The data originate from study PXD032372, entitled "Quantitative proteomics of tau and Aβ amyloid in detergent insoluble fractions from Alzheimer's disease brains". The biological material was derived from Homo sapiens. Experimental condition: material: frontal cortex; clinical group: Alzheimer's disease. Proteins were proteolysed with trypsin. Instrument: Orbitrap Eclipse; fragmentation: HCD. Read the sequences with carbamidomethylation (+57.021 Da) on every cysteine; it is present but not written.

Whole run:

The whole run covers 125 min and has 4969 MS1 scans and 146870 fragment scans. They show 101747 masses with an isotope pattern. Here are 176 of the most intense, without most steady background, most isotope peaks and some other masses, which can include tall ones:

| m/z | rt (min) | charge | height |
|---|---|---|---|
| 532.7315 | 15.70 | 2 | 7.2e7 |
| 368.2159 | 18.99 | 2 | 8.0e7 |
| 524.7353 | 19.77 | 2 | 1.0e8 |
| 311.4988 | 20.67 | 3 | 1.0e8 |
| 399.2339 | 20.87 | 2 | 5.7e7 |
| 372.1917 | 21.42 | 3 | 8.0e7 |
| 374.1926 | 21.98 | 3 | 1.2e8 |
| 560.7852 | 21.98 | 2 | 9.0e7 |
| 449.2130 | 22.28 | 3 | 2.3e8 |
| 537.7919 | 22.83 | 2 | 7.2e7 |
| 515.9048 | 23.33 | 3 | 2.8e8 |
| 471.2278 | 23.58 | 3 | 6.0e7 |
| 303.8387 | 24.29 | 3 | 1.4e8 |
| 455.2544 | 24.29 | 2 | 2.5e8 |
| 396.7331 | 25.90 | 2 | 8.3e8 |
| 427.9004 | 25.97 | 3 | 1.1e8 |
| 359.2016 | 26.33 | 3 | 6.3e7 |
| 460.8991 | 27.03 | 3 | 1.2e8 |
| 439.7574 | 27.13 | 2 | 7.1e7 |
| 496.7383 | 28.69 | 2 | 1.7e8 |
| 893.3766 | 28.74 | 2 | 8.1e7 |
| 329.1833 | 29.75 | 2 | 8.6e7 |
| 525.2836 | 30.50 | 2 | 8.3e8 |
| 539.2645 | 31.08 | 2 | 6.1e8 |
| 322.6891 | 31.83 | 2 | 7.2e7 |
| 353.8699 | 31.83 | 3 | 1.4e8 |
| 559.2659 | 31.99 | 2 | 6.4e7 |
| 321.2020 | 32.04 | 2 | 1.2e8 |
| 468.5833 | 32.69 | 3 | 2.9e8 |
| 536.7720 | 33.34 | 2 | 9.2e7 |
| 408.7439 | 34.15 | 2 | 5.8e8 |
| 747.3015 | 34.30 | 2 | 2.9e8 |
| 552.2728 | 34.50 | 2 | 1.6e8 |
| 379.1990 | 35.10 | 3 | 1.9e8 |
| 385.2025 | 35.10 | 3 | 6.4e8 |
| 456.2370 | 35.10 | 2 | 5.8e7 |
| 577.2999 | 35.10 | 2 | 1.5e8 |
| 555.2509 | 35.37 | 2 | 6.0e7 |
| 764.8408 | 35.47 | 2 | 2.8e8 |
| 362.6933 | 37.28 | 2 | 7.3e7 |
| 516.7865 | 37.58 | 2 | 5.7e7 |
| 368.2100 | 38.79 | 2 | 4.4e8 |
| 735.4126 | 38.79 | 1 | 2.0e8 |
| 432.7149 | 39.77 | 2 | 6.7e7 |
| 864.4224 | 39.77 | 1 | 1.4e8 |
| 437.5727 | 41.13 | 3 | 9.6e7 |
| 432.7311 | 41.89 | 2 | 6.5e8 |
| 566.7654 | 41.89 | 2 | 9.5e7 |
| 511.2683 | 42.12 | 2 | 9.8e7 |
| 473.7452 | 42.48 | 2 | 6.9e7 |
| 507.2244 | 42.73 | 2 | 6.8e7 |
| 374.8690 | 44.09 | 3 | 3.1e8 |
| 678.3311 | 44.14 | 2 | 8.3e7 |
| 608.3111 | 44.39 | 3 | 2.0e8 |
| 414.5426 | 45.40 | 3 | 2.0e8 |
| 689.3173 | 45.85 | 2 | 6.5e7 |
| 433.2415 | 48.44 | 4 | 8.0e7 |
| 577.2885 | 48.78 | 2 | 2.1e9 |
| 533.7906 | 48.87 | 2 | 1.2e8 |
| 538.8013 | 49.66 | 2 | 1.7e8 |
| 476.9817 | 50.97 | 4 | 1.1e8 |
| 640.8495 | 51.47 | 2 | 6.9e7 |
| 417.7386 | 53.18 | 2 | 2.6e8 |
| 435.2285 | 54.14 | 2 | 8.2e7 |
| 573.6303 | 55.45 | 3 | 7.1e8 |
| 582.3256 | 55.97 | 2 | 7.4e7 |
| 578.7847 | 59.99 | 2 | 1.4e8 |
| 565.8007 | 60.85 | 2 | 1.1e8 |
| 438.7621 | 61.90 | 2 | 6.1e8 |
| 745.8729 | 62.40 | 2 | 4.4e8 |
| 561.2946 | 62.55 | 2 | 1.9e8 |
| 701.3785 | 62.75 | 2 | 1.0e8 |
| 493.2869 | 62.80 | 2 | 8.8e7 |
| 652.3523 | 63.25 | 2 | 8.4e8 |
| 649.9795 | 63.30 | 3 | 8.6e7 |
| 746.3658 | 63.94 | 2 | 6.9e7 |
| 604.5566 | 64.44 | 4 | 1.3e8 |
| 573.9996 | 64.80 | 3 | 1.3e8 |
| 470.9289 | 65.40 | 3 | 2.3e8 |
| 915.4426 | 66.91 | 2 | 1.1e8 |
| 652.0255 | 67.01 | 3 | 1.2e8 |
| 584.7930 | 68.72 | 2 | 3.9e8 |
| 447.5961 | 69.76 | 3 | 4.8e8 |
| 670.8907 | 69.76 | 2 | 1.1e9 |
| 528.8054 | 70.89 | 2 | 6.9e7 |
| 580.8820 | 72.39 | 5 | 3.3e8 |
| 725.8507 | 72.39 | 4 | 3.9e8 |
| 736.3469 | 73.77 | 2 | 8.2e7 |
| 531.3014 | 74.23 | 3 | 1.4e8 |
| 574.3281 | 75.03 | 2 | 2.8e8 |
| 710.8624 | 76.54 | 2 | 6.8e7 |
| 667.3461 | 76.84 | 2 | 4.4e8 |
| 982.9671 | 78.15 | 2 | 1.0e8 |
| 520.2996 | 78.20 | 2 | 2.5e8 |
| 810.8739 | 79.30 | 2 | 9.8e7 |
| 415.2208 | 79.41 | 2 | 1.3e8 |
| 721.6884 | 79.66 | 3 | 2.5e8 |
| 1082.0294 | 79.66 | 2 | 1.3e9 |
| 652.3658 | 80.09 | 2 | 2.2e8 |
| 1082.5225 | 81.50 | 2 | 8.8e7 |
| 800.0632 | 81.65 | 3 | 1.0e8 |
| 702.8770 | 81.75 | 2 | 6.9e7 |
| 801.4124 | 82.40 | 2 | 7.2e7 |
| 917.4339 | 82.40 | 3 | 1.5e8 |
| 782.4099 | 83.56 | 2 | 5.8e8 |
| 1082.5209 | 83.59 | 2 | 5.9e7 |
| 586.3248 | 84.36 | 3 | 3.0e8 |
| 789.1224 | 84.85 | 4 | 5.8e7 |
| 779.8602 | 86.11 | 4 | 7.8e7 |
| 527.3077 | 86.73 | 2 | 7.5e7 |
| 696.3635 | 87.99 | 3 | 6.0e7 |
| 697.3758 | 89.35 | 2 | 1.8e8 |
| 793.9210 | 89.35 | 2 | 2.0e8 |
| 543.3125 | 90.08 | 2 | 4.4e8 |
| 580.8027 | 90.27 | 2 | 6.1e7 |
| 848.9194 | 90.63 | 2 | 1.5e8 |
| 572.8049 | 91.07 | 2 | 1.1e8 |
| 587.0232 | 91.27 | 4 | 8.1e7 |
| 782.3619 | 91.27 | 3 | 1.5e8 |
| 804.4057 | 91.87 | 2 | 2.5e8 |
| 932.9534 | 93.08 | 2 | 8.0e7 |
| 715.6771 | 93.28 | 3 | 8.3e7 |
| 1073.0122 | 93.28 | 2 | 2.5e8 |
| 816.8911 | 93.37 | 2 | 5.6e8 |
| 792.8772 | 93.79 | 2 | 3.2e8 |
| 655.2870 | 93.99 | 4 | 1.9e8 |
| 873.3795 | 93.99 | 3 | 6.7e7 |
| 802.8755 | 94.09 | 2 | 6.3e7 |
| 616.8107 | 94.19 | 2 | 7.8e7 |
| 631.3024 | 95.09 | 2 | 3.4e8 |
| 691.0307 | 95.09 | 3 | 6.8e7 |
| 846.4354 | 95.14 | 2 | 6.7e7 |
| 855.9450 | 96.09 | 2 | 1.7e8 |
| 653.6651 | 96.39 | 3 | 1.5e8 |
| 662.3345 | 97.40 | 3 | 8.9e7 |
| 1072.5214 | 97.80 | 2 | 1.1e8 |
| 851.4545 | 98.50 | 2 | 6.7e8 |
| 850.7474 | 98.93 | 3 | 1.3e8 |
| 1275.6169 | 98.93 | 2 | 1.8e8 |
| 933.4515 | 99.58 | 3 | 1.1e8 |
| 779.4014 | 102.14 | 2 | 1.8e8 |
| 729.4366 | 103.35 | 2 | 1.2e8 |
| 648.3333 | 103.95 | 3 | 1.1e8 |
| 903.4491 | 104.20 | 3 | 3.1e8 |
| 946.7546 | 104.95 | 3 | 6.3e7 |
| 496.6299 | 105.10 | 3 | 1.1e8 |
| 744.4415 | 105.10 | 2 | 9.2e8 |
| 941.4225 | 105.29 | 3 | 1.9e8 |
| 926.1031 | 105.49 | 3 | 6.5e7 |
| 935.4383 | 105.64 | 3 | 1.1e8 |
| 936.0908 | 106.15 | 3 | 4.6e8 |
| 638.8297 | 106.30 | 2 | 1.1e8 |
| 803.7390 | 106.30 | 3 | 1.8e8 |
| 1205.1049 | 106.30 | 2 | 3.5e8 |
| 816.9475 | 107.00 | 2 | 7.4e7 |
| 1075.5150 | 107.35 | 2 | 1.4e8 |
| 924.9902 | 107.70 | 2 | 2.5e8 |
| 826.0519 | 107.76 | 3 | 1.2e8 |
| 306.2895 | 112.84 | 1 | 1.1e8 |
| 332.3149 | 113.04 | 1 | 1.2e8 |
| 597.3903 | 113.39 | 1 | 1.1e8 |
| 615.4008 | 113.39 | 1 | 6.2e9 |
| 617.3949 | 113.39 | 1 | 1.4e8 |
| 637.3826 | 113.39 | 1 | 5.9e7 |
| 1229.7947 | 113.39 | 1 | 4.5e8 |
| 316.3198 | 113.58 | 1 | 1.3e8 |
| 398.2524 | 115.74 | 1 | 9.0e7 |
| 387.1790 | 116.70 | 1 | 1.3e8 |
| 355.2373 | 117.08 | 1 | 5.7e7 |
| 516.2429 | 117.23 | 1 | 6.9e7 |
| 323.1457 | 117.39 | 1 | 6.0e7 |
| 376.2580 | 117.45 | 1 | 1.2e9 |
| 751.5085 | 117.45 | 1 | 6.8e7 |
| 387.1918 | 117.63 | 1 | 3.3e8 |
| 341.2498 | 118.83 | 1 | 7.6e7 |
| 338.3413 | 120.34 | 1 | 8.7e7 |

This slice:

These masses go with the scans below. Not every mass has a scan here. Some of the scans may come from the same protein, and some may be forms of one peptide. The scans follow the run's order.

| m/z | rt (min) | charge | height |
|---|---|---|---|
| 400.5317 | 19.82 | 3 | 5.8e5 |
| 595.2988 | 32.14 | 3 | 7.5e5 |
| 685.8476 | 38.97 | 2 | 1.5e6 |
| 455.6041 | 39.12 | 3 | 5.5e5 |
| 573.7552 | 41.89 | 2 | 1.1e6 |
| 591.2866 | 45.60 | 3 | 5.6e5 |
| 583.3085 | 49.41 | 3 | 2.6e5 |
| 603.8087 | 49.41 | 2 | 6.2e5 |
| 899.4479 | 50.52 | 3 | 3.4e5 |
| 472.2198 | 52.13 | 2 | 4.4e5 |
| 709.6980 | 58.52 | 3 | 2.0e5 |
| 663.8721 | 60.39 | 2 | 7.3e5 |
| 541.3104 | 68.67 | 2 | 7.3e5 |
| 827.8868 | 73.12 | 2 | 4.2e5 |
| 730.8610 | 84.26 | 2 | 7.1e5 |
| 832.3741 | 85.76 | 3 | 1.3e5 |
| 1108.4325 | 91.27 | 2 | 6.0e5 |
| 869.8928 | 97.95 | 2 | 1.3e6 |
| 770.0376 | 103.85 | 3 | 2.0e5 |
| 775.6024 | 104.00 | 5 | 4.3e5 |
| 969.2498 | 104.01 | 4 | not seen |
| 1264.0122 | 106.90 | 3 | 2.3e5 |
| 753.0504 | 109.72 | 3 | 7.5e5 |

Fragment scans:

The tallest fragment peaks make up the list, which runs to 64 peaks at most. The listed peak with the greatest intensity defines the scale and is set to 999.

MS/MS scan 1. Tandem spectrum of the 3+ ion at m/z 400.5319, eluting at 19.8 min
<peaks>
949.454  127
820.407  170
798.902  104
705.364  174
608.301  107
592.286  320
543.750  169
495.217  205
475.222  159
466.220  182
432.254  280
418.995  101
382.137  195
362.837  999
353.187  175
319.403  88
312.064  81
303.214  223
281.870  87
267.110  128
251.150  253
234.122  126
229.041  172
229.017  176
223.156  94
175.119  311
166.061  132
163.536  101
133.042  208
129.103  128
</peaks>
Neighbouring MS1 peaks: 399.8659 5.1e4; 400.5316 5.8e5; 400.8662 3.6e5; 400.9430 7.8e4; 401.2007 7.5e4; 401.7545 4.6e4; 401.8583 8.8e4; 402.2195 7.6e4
Assignment: LHEDLCEKR, probability 0.99
Source protein: Leucine-rich repeat-containing protein 47 (LRRC47, Q8N1G4)
Annotated peaks:
| m/z | ion |
|---|---|
| 175.12 | y1 |
| 303.21 | y2 |
| 432.25 | y3 |
| 592.29 | y4 |
| 705.36 | y5 |
| 353.19 | y5++ |
| 820.41 | y6 |
| 949.45 | y7 |
| 475.22 | y7++ |
| 543.75 | y8++ |
| 362.84 | y8+++ |
| 251.15 | b2 |
| 495.22 | b4 |
| 608.30 | b5 |
| 466.22 | y7-H2O++ |
| 223.16 | a2 |
| 267.11 | internal-HE |
| 382.14 | internal-HED |
| 133.04 | imm(C(cam)) |

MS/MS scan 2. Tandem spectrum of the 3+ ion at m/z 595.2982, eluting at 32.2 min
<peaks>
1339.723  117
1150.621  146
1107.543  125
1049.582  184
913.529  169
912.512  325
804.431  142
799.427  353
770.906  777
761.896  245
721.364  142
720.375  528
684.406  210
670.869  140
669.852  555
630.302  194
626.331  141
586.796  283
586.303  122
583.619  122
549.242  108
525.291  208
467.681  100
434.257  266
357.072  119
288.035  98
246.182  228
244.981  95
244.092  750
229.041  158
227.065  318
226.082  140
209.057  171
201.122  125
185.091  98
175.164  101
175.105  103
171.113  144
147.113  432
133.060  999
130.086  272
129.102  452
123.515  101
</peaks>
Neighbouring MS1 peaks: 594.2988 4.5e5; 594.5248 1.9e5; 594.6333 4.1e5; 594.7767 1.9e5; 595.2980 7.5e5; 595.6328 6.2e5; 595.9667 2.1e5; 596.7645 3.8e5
Assignment: DQTTSTTHIN(+0.98)HISTVK, probability 0.99
Source protein: Protein FAM171B (FAM171B, Q6P995)
Annotated peaks:
| m/z | ion |
|---|---|
| 147.11 | y1 |
| 246.18 | y2 |
| 434.26 | y4 |
| 684.41 | y6 |
| 799.43 | y7 |
| 912.51 | y8 |
| 1049.58 | y9 |
| 525.29 | y9++ |
| 1150.62 | y10 |
| 626.33 | y11++ |
| 669.85 | y12++ |
| 720.38 | y13++ |
| 770.91 | y14++ |
| 244.09 | b2 |
| 129.10 | y1-H2O |
| 130.09 | y1-NH3 |
| 761.90 | y14-H2O++ |
| 226.08 | b2-H2O |
| 227.07 | b2-NH3 |
| 201.12 | internal-IS |

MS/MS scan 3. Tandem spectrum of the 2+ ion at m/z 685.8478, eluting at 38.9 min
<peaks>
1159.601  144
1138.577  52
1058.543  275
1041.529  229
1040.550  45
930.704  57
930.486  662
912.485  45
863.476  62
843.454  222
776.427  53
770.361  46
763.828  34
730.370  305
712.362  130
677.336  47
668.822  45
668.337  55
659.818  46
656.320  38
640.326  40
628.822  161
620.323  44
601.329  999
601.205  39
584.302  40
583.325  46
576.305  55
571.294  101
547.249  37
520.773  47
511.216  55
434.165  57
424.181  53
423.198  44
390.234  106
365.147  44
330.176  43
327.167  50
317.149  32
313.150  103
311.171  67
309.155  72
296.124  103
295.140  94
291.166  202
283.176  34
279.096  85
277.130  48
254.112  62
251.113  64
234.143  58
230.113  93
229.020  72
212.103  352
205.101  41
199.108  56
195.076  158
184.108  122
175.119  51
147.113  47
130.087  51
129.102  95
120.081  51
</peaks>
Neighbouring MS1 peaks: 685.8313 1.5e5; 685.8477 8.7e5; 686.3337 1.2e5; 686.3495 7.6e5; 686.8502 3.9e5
Assignment: NPTQSLEPNVGSK, probability 0.99
Source protein: Protein FAM171B (FAM171B, Q6P995)
Annotated peaks:
| m/z | ion |
|---|---|
| 147.11 | y1 |
| 234.14 | y2 |
| 291.17 | y3 |
| 390.23 | y4 |
| 601.33 | y6 |
| 730.37 | y7 |
| 843.45 | y8 |
| 930.49 | y9 |
| 1058.54 | y10 |
| 1159.60 | y11 |
| 628.82 | y12++ |
| 212.10 | b2 |
| 313.15 | b3 |
| 770.36 | b7 |
| 129.10 | y1-H2O |
| 130.09 | y1-NH3 |
| 583.33 | y6-H2O |
| 584.30 | y6-NH3 |
| 712.36 | y7-H2O |
| 912.49 | y9-H2O |
| 1041.53 | y10-NH3 |
| 520.77 | y10-H2O++ |
| 571.29 | y11-H2O++ |
| 195.08 | b2-NH3 |
| 295.14 | b3-H2O |
| 296.12 | b3-NH3 |
| 423.20 | b4-H2O |
| 424.18 | b4-NH3 |
| 511.22 | b5-NH3 |
| 184.11 | a2 |
| 677.34 | precursor-NH3++ |
| 199.11 | internal-PT |
| 230.11 | internal-TQ |
| 309.16 | internal-PTQ-H2O |
| 311.17 | internal-PNV |
| 327.17 | internal-PTQ |
| 656.32 | internal-PTQSLE |

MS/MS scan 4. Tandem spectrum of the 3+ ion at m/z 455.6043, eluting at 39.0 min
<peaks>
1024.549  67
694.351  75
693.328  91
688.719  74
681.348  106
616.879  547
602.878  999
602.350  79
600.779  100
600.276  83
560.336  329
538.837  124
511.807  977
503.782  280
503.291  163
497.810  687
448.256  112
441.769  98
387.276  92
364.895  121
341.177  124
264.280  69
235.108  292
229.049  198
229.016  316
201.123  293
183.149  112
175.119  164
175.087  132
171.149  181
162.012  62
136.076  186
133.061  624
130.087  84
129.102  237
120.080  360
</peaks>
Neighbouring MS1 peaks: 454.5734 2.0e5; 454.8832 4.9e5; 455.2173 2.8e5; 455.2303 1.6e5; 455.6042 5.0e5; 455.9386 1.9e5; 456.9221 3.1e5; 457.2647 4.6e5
Assignment: KREERPLIPIN, probability 0.75
Source protein: Protein FAM171B (FAM171B, Q6P995), if the peptide is right
Annotated peaks:
| m/z | ion |
|---|---|
| 133.06 | y1 |
| 511.81 | b8++ |
| 560.34 | b9++ |
| 616.88 | b10++ |
| 503.29 | b8-NH3++ |

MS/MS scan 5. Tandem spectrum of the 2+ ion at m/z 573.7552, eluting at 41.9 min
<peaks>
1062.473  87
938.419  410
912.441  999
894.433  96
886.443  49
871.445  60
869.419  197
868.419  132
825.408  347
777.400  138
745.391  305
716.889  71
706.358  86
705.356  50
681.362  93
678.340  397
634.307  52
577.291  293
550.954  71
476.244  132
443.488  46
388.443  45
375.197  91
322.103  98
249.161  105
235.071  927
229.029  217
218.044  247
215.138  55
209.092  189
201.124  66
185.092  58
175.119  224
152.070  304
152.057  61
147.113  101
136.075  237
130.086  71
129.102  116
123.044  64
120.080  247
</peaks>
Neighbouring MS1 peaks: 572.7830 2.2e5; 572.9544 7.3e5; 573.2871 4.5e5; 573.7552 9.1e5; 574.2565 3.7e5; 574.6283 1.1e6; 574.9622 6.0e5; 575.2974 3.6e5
Assignment: no reliable match

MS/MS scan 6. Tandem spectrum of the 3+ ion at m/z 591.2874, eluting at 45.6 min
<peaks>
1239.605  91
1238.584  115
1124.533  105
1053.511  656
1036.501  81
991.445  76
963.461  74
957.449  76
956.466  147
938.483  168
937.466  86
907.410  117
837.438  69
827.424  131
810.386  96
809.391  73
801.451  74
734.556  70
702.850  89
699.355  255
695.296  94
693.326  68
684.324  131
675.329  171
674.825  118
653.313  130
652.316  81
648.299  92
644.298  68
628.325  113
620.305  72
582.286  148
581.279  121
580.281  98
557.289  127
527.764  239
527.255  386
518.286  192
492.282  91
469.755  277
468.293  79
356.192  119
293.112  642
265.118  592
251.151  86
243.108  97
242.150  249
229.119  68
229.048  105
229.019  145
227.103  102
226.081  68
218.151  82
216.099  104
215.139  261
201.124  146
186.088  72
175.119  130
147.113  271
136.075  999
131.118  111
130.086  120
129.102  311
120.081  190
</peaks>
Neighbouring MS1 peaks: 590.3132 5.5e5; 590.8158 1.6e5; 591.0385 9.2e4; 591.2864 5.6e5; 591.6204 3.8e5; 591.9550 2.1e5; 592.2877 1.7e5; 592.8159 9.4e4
Assignment: YEIQNAPEQACHLAK, probability 0.99
Source protein: 14-3-3 protein gamma (YWHAG, P61981)
Annotated peaks:
| m/z | ion |
|---|---|
| 147.11 | y1 |
| 218.15 | y2 |
| 468.29 | y4 |
| 628.33 | y5 |
| 699.36 | y6 |
| 827.42 | y7 |
| 956.47 | y8 |
| 1053.51 | y9 |
| 527.26 | y9++ |
| 1124.53 | y10 |
| 1238.58 | y11 |
| 293.11 | b2 |
| 648.30 | b5 |
| 129.10 | y1-H2O |
| 130.09 | y1-NH3 |
| 201.12 | y2-NH3 |
| 810.39 | y7-NH3 |
| 1036.50 | y9-NH3 |
| 674.83 | y12-H2O++ |
| 675.33 | y12-NH3++ |
| 265.12 | a2 |
| 620.31 | a5 |
| 186.09 | internal-NA |
| 227.10 | internal-PE |
| 242.15 | internal-IQ |
| 243.11 | internal-QN |
| 251.15 | internal-HL |
| 356.19 | internal-IQN |
| 136.08 | imm(Y) |

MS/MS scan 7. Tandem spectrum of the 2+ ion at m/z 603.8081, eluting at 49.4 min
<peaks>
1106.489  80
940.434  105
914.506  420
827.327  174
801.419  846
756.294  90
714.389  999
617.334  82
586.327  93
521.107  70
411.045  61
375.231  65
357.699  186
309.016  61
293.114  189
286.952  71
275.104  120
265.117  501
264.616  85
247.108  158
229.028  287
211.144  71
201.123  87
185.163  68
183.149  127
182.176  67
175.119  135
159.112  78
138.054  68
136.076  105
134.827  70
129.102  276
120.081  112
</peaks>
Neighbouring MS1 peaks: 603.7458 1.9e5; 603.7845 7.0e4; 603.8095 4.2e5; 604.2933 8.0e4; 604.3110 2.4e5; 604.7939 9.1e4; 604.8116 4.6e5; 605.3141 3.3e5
Assignment: EYLSPNQLSR, probability 0.99
Source protein: Ribosomal protein S6 kinase alpha-2 (RPS6KA2, Q15349)
Annotated peaks:
| m/z | ion |
|---|---|
| 175.12 | y1 |
| 375.23 | y3 |
| 617.33 | y5 |
| 714.39 | y6 |
| 357.70 | y6++ |
| 801.42 | y7 |
| 914.51 | y8 |
| 293.11 | b2 |
| 275.10 | b2-H2O |
| 265.12 | a2 |
| 201.12 | internal-LS |
| 136.08 | imm(Y) |

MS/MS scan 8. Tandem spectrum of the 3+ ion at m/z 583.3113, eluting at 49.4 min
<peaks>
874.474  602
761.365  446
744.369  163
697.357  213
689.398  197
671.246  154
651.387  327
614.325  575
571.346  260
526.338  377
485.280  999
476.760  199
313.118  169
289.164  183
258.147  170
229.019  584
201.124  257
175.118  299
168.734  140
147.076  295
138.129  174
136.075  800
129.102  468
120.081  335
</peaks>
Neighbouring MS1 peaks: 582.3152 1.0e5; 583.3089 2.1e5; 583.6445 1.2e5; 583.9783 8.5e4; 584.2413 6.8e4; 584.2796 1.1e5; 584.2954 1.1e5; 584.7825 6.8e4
Assignment: KGQLVYGQLM(+15.99)EPVNR, probability 0.99
Source protein: Protein FAM171B (FAM171B, Q6P995)
Annotated peaks:
| m/z | ion |
|---|---|
| 175.12 | y1 |
| 289.16 | y2 |
| 485.28 | y4 |
| 614.33 | y5 |
| 761.37 | y6 |
| 526.34 | b5 |
| 689.40 | b6 |
| 874.47 | b8 |
| 697.36 | y6-CH4SO |
| 136.08 | imm(Y) |

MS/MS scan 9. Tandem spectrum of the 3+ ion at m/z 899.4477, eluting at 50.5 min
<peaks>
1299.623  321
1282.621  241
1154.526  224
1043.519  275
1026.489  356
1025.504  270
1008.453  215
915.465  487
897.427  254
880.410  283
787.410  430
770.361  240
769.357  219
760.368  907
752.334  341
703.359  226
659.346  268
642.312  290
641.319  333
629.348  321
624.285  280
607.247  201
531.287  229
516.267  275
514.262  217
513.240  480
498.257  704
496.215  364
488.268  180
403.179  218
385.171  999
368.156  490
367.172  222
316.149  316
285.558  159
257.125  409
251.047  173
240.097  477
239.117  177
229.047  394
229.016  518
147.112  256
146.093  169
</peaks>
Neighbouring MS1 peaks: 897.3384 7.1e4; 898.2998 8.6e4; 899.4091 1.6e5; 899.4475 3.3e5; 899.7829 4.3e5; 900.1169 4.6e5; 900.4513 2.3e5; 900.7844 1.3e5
Assignment: SDLSLIQQQQQQQQQQQQQQKQ, probability 0.90
Source protein: Protein FAM171B (FAM171B, Q6P995)
Annotated peaks:
| m/z | ion |
|---|---|
| 531.29 | y4 |
| 659.35 | y5 |
| 787.41 | y6 |
| 915.47 | y7 |
| 1043.52 | y8 |
| 1299.62 | y10 |
| 316.15 | b3 |
| 403.18 | b4 |
| 516.27 | b5 |
| 629.35 | b6 |
| 514.26 | y4-NH3 |
| 642.31 | y5-NH3 |
| 1026.49 | y8-NH3 |
| 1282.62 | y10-NH3 |
| 385.17 | b4-H2O |
| 498.26 | b5-H2O |
| 488.27 | a5 |
| 257.13 | internal-QQ |
| 513.24 | internal-QQQQ |

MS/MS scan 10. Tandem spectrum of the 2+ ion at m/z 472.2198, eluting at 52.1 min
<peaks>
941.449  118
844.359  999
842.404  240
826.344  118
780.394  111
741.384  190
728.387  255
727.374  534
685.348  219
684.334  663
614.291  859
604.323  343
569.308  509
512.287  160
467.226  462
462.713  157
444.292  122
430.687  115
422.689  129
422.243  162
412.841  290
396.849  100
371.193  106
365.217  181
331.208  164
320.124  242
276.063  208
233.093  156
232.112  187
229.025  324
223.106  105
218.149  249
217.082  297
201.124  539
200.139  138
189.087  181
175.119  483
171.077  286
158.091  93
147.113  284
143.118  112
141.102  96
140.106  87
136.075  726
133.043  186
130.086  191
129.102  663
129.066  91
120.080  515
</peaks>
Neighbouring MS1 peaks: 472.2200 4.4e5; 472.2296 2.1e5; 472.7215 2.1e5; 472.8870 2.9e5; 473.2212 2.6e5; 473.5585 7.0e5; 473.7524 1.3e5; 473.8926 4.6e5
Assignment: VCDFGFAK, probability 0.99
Source protein: Ribosomal protein S6 kinase alpha-2 (RPS6KA2, Q15349)
Annotated peaks:
| m/z | ion |
|---|---|
| 147.11 | y1 |
| 218.15 | y2 |
| 365.22 | y3 |
| 422.24 | y4 |
| 569.31 | y5 |
| 684.33 | y6 |
| 844.36 | y7 |
| 422.69 | y7++ |
| 129.10 | y1-H2O |
| 130.09 | y1-NH3 |
| 200.14 | y2-H2O |
| 201.12 | y2-NH3 |
| 232.11 | a2 |
| 320.12 | internal-DFG |
| 120.08 | imm(F) |
| 133.04 | imm(C(cam)) |

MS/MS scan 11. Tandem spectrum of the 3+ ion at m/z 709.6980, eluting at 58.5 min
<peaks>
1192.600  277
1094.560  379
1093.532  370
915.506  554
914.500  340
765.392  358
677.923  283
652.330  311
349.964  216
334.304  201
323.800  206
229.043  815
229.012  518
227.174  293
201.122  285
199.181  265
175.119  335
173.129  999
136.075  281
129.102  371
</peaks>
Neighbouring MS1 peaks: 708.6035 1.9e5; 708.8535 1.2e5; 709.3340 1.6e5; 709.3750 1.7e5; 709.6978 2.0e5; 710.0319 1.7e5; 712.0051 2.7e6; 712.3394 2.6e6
Assignment: no peptide assigned

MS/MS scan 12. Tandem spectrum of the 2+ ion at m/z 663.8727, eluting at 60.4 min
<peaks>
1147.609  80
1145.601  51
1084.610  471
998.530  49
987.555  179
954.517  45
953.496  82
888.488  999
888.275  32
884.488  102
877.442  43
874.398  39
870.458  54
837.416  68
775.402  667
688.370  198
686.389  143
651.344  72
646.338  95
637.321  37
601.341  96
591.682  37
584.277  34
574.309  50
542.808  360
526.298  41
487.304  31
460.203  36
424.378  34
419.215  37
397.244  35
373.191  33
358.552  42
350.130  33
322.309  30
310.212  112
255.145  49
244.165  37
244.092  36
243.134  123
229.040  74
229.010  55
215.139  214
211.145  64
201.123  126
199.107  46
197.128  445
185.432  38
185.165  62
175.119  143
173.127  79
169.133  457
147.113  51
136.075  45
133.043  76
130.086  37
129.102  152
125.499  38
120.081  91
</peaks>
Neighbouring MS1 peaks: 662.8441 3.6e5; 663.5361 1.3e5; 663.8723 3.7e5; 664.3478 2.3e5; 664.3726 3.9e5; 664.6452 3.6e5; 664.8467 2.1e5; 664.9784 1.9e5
Assignment: LEPVLSSNLAQR, probability 0.99
Source protein: Ribosomal protein S6 kinase alpha-2 (RPS6KA2, Q15349)
Annotated peaks:
| m/z | ion |
|---|---|
| 175.12 | y1 |
| 487.30 | y4 |
| 601.34 | y5 |
| 688.37 | y6 |
| 775.40 | y7 |
| 888.49 | y8 |
| 987.56 | y9 |
| 1084.61 | y10 |
| 542.81 | y10++ |
| 243.13 | b2 |
| 215.14 | a2 |
| 169.13 | internal-PV-CO |
| 173.13 | internal-LS-CO |
| 197.13 | internal-PV |
| 201.12 | internal-LS |
| 310.21 | internal-PVL |
| 397.24 | internal-PVLS |

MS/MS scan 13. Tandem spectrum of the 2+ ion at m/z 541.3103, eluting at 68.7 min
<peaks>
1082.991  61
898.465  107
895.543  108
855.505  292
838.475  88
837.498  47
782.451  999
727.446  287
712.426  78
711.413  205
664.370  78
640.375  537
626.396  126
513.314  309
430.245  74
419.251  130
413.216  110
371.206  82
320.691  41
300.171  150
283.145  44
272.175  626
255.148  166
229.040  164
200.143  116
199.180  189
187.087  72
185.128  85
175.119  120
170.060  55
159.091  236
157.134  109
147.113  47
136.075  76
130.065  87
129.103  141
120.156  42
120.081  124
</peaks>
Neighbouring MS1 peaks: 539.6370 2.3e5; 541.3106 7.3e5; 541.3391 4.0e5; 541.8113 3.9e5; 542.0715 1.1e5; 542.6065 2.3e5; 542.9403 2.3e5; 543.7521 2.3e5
Assignment: WIAAPLPGTR, probability 0.99
Source protein: Protein FAM171B (FAM171B, Q6P995)
Annotated peaks:
| m/z | ion |
|---|---|
| 175.12 | y1 |
| 430.25 | y4 |
| 640.38 | y6 |
| 320.69 | y6++ |
| 711.41 | y7 |
| 782.45 | y8 |
| 895.54 | y9 |
| 300.17 | b2 |
| 371.21 | b3 |
| 413.22 | y4-NH3 |
| 272.18 | a2 |
| 157.13 | internal-IA-CO |
| 185.13 | internal-IA |
| 159.09 | imm(W) |

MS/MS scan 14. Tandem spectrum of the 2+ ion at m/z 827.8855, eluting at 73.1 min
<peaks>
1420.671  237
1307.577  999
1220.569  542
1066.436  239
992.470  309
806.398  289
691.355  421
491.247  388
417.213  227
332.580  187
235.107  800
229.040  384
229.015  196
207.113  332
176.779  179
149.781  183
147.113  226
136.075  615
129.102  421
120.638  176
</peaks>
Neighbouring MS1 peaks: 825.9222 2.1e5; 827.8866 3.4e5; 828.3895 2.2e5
Assignment: YALSGGNWDSISDAAK, probability 0.99
Source protein: Ribosomal protein S6 kinase alpha-2 (RPS6KA2, Q15349)
Annotated peaks:
| m/z | ion |
|---|---|
| 147.11 | y1 |
| 491.25 | y5 |
| 691.36 | y7 |
| 806.40 | y8 |
| 992.47 | y9 |
| 1220.57 | y12 |
| 1307.58 | y13 |
| 1420.67 | y14 |
| 235.11 | b2 |
| 129.10 | y1-H2O |
| 417.21 | b4-H2O |
| 207.11 | a2 |
| 136.08 | imm(Y) |

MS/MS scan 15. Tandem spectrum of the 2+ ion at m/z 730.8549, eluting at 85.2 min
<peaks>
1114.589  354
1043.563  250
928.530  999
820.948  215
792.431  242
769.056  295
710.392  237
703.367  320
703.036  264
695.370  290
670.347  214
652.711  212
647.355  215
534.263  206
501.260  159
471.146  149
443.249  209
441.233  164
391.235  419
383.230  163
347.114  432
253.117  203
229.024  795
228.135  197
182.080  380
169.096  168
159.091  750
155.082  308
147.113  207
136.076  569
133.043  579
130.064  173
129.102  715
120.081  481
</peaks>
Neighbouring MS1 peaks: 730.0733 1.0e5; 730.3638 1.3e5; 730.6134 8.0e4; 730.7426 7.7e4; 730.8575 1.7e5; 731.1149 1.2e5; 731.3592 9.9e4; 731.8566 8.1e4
Assignment: WCADPALLNCLK, probability 0.99
Source protein: E3 ubiquitin-protein ligase UBR1 (UBR1, Q8IWV7)
Annotated peaks:
| m/z | ion |
|---|---|
| 147.11 | y1 |
| 534.26 | y4 |
| 647.36 | y5 |
| 928.53 | y8 |
| 1043.56 | y9 |
| 1114.59 | y10 |
| 347.11 | b2 |
| 129.10 | y1-H2O |
| 133.04 | imm(C(cam)) |
| 159.09 | imm(W) |

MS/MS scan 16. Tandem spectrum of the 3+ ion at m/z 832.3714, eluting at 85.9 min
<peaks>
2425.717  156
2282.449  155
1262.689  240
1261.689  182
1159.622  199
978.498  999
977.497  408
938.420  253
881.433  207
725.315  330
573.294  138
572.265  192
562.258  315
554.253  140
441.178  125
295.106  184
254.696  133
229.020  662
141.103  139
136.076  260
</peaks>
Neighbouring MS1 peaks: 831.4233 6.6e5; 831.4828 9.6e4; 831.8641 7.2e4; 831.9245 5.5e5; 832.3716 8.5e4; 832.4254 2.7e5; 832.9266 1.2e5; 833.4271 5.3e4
Assignment: LDMVPHLETDMM(+15.99)QGGVYGSGGER, probability 0.25 / LDMVPHLETDM(+15.99)MQGGVYGSGGER, probability 0.20 / LDM(+15.99)VPHLETDMMQGGVYGSGGER, probability 0.15
Too few site-determining ions to place the modification firmly.
Source protein: A-kinase anchor protein 8-like (AKAP8L, Q9ULX6), if the peptide is right
Annotated peaks (first sequence):
| m/z | ion |
|---|---|
| 562.26 | y6 |
| 725.32 | y7 |
| 938.42 | y10 |
| 136.08 | imm(Y) |

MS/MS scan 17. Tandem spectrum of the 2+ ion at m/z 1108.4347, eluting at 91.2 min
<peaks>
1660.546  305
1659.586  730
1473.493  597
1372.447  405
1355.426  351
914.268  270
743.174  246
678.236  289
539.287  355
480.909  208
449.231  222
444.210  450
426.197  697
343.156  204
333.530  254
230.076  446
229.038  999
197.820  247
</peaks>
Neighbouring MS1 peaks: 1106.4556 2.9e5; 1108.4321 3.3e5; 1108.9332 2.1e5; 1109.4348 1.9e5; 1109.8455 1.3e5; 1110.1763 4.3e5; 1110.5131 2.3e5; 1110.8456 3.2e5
Assignment: DNLTLWTSDQQDDDGGEGNN and a sodium ion in place of a proton (+21.982 Da), position not fixed by the fragments, probability 0.40
Source protein: 14-3-3 protein gamma (YWHAG, P61981), if the peptide is right
Annotated peaks:
| m/z | ion |
|---|---|
| 914.27 | y9 |
| 1372.45 | y13 |
| 1473.49 | y14 |
| 1659.59 | y15 |
| 230.08 | b2 |
| 343.16 | b3 |
| 444.21 | b4 |
| 1355.43 | y13-NH3 |
| 426.20 | b4-H2O |
| 539.29 | b5-H2O |

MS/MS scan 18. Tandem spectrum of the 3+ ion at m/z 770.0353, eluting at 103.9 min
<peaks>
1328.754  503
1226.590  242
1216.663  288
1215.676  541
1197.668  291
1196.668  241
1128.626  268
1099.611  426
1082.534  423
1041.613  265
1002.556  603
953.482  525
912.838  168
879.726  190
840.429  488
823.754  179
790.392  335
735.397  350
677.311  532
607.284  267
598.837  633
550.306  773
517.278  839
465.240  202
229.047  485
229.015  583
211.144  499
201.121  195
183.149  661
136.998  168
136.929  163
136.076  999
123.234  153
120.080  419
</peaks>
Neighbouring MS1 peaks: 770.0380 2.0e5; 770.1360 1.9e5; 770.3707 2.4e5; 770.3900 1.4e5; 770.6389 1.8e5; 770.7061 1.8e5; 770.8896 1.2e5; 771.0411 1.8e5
Assignment: IHVDLFDLESGEYLCPLCK, probability 0.90
Source protein: E3 ubiquitin-protein ligase UBR1 (UBR1, Q8IWV7)
Annotated peaks:
| m/z | ion |
|---|---|
| 517.28 | y4 |
| 677.31 | y5 |
| 790.39 | y6 |
| 465.24 | b4 |
| 840.43 | b7 |
| 1082.53 | b9 |
| 1226.59 | b11 |
| 120.08 | imm(F) |
| 136.08 | imm(Y) |

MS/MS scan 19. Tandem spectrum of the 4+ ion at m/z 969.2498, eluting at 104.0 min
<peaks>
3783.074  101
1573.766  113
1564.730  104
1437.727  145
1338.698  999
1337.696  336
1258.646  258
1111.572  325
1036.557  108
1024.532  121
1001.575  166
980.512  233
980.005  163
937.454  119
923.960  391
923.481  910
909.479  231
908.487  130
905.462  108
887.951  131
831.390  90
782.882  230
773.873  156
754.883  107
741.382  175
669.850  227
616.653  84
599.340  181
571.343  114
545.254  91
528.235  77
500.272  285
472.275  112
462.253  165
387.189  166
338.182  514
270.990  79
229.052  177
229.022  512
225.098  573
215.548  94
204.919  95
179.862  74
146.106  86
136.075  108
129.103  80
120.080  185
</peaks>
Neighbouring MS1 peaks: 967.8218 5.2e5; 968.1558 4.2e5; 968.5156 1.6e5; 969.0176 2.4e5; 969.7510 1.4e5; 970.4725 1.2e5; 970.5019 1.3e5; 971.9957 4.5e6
Assignment: SHIPEQLMHIYSQPIAILQTSDLFSTPEQLHTAK, probability 0.90
Source protein: Protein FAM171B (FAM171B, Q6P995)
Annotated peaks:
| m/z | ion |
|---|---|
| 923.48 | y8 |
| 462.25 | y8++ |
| 1024.53 | y9 |
| 1111.57 | y10 |
| 1258.65 | y11 |
| 1573.77 | y14 |
| 225.10 | b2 |
| 338.18 | b3 |
| 1564.73 | b13 |
| 782.88 | b13++ |
| 887.95 | b15++ |
| 980.01 | b17++ |
| 1036.56 | b18++ |
| 129.10 | y1-H2O |
| 773.87 | b13-H2O++ |
| 545.25 | internal-MHIY |
| 120.08 | imm(F) |
| 136.08 | imm(Y) |
| 980.51 | b17++ isotope |

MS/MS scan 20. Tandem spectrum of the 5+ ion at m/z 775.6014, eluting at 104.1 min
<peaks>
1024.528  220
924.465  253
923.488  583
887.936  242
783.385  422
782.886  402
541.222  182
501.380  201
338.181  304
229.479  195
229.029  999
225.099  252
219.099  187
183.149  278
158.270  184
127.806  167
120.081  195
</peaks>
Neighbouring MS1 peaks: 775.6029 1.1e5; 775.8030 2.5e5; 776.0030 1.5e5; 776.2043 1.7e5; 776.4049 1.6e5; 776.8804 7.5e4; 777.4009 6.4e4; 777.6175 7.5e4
Same neutral mass as scan 19, at another charge and at about the same time. Shared peaks include that scan's b2, b3, b13++, b15++, y8 and y9.
Assignment: SHIPEQLMHIYSQPIAILQTSDLFSTPEQLHTAK, probability 0.60
Source protein: Protein FAM171B (FAM171B, Q6P995), if the peptide is right
Annotated peaks:
| m/z | ion |
|---|---|
| 923.49 | y8 |
| 1024.53 | y9 |
| 225.10 | b2 |
| 338.18 | b3 |
| 782.89 | b13++ |
| 887.94 | b15++ |
| 120.08 | imm(F) |
| 783.39 | b13++ isotope |

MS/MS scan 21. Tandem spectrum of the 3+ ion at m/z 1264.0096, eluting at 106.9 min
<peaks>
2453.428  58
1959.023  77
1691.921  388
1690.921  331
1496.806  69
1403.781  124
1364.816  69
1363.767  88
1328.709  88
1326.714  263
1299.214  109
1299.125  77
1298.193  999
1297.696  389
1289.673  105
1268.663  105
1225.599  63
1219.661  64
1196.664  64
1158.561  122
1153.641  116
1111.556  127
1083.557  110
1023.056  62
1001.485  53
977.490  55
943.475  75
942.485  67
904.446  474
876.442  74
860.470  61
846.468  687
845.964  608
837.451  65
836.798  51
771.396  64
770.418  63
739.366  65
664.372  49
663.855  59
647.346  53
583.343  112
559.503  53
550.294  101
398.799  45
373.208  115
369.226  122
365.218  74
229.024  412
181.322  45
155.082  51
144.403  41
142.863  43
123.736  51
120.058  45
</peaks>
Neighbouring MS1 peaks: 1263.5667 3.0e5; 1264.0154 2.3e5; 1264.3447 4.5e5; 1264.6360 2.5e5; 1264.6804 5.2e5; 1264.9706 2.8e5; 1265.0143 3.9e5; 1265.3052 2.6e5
Assignment: VLDLSGNALEALPPGQGLGPAEPPGLPQLQSLNLSGNR, probability 0.60
Source protein: Leucine-rich repeat-containing protein 47 (LRRC47, Q8N1G4), if the peptide is right
Annotated peaks:
| m/z | ion |
|---|---|
| 860.47 | y8 |
| 1326.71 | y12 |
| 663.86 | y12++ |
| 1496.81 | y14 |
| 1690.92 | y16 |
| 845.96 | y16++ |
| 1023.06 | y20++ |
| 1297.70 | y26++ |
| 770.42 | b8 |
| 1083.56 | b11 |
| 1196.66 | b12 |
| 837.45 | y16-NH3++ |
| 365.22 | internal-LPPG |
| 846.47 | y16++ isotope |
| 1298.19 | y26++ isotope |
| 1691.92 | y16 isotope |

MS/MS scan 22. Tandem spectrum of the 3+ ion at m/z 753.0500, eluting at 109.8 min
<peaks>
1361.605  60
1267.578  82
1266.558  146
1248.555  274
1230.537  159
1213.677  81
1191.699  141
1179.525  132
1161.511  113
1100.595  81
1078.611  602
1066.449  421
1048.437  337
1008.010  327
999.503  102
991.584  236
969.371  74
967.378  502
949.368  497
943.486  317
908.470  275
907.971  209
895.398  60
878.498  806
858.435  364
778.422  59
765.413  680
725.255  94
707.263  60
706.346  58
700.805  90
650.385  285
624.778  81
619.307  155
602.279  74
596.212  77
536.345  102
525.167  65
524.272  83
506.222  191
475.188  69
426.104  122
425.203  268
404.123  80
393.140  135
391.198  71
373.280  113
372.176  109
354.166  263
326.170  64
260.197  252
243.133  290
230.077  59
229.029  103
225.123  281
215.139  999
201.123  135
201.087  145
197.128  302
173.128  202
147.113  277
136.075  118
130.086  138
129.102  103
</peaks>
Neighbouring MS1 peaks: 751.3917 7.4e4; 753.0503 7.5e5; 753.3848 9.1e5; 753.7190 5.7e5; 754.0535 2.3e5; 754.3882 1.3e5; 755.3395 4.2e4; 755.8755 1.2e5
Assignment: ELEAVCQDVLSLLDNYLIK, carrying a sodium ion in place of a proton (+21.982 Da) at an undetermined site, probability 0.90
Source protein: 14-3-3 protein gamma (YWHAG, P61981)
Annotated peaks:
| m/z | ion |
|---|---|
| 147.11 | y1 |
| 260.20 | y2 |
| 373.28 | y3 |
| 536.35 | y4 |
| 650.39 | y5 |
| 765.41 | y6 |
| 878.50 | y7 |
| 991.58 | y8 |
| 1078.61 | y9 |
| 1191.70 | y10 |
| 778.42 | y13++ |
| 858.44 | y14++ |
| 907.97 | y15++ |
| 943.49 | y16++ |
| 1008.01 | y17++ |
| 243.13 | b2 |
| 372.18 | b3 |
| 967.38 | b8 |
| 1066.45 | b9 |
| 1179.53 | b10 |
| 1266.56 | b11 |
| 129.10 | y1-H2O |
| 130.09 | y1-NH3 |
| 999.50 | y17-NH3++ |
| 225.12 | b2-H2O |
| 354.17 | b3-H2O |
| 425.20 | b4-H2O |
| 524.27 | b5-H2O |
| 949.37 | b8-H2O |
| 1048.44 | b9-H2O |
| 1161.51 | b10-H2O |
| 1248.56 | b11-H2O |
| 215.14 | a2 |
| 173.13 | internal-LS-CO |
| 201.09 | internal-EA |
| 201.12 | internal-LS |
| 230.08 | internal-DN |
| 391.20 | internal-NYL |
| 393.14 | internal-DNY |
| 426.10 | internal-CQD(+21.98) |
| 506.22 | internal-LDNY |
| 136.08 | imm(Y) |
| 908.47 | y15++ isotope |

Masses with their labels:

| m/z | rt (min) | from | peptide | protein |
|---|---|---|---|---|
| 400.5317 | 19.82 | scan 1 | LHEDLCEKR | LRRC47 |
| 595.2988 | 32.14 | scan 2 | DQTTSTTHIN(+0.98)HISTVK | FAM171B |
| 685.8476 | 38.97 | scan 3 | NPTQSLEPNVGSK | FAM171B |
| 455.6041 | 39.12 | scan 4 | KREERPLIPIN (uncertain) | FAM171B, if the peptide is right |
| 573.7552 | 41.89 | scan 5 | unknown | - |
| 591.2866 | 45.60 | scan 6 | YEIQNAPEQACHLAK | YWHAG |
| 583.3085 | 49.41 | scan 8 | KGQLVYGQLM(+15.99)EPVNR | FAM171B |
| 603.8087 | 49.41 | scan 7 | EYLSPNQLSR | RPS6KA2 |
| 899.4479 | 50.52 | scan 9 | SDLSLIQQQQQQQQQQQQQQKQ | FAM171B |
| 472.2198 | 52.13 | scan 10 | VCDFGFAK | RPS6KA2 |
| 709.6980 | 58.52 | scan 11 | unknown | - |
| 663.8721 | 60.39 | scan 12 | LEPVLSSNLAQR | RPS6KA2 |
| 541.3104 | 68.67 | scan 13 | WIAAPLPGTR | FAM171B |
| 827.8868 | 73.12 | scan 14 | YALSGGNWDSISDAAK | RPS6KA2 |
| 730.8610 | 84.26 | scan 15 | WCADPALLNCLK | UBR1 |
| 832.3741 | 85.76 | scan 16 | LDMVPHLETDMM(+15.99)QGGVYGSGGER (only a guess) | AKAP8L, if the peptide is right |
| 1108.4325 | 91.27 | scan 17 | DNLTLWTSDQQDDDGGEGNN with a sodium ion in place of a proton (+21.982 Da); the site is not settled (only a guess) | YWHAG, if the peptide is right |
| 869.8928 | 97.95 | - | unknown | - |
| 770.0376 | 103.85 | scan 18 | IHVDLFDLESGEYLCPLCK | UBR1 |
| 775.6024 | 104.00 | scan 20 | SHIPEQLMHIYSQPIAILQTSDLFSTPEQLHTAK (uncertain) | FAM171B, if the peptide is right |
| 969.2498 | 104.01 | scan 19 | SHIPEQLMHIYSQPIAILQTSDLFSTPEQLHTAK | FAM171B |
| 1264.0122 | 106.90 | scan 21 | VLDLSGNALEALPPGQGLGPAEPPGLPQLQSLNLSGNR (uncertain) | LRRC47, if the peptide is right |
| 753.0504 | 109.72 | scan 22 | ELEAVCQDVLSLLDNYLIK, carrying a sodium ion in place of a proton (+21.982 Da) at an undetermined site | YWHAG |

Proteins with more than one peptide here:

- Scans 2, 3, 8, 9, 13 and 19: 6 peptides of Protein FAM171B (FAM171B, Q6P995). These scans cover residues 37-58, 328-337, 401-416, 480-492, 525-558 and 565-579 of its 826 residues. Scans 4 and 20 may belong here too.
- Scans 6 and 22: 2 peptides of 14-3-3 protein gamma (YWHAG, P61981). These scans cover residues 92-110 and 184-198 of its 247 residues. Scan 17 may belong here too.
- Scans 7, 10, 12 and 14: 4 peptides of Ribosomal protein S6 kinase alpha-2 (RPS6KA2, Q15349). These scans cover residues 552-559, 631-646, 676-685 and 711-722 of its 733 residues.
- Scans 15 and 18: 2 peptides of E3 ubiquitin-protein ligase UBR1 (UBR1, Q8IWV7). These scans cover residues 1183-1201 and 1568-1579 of its 1749 residues.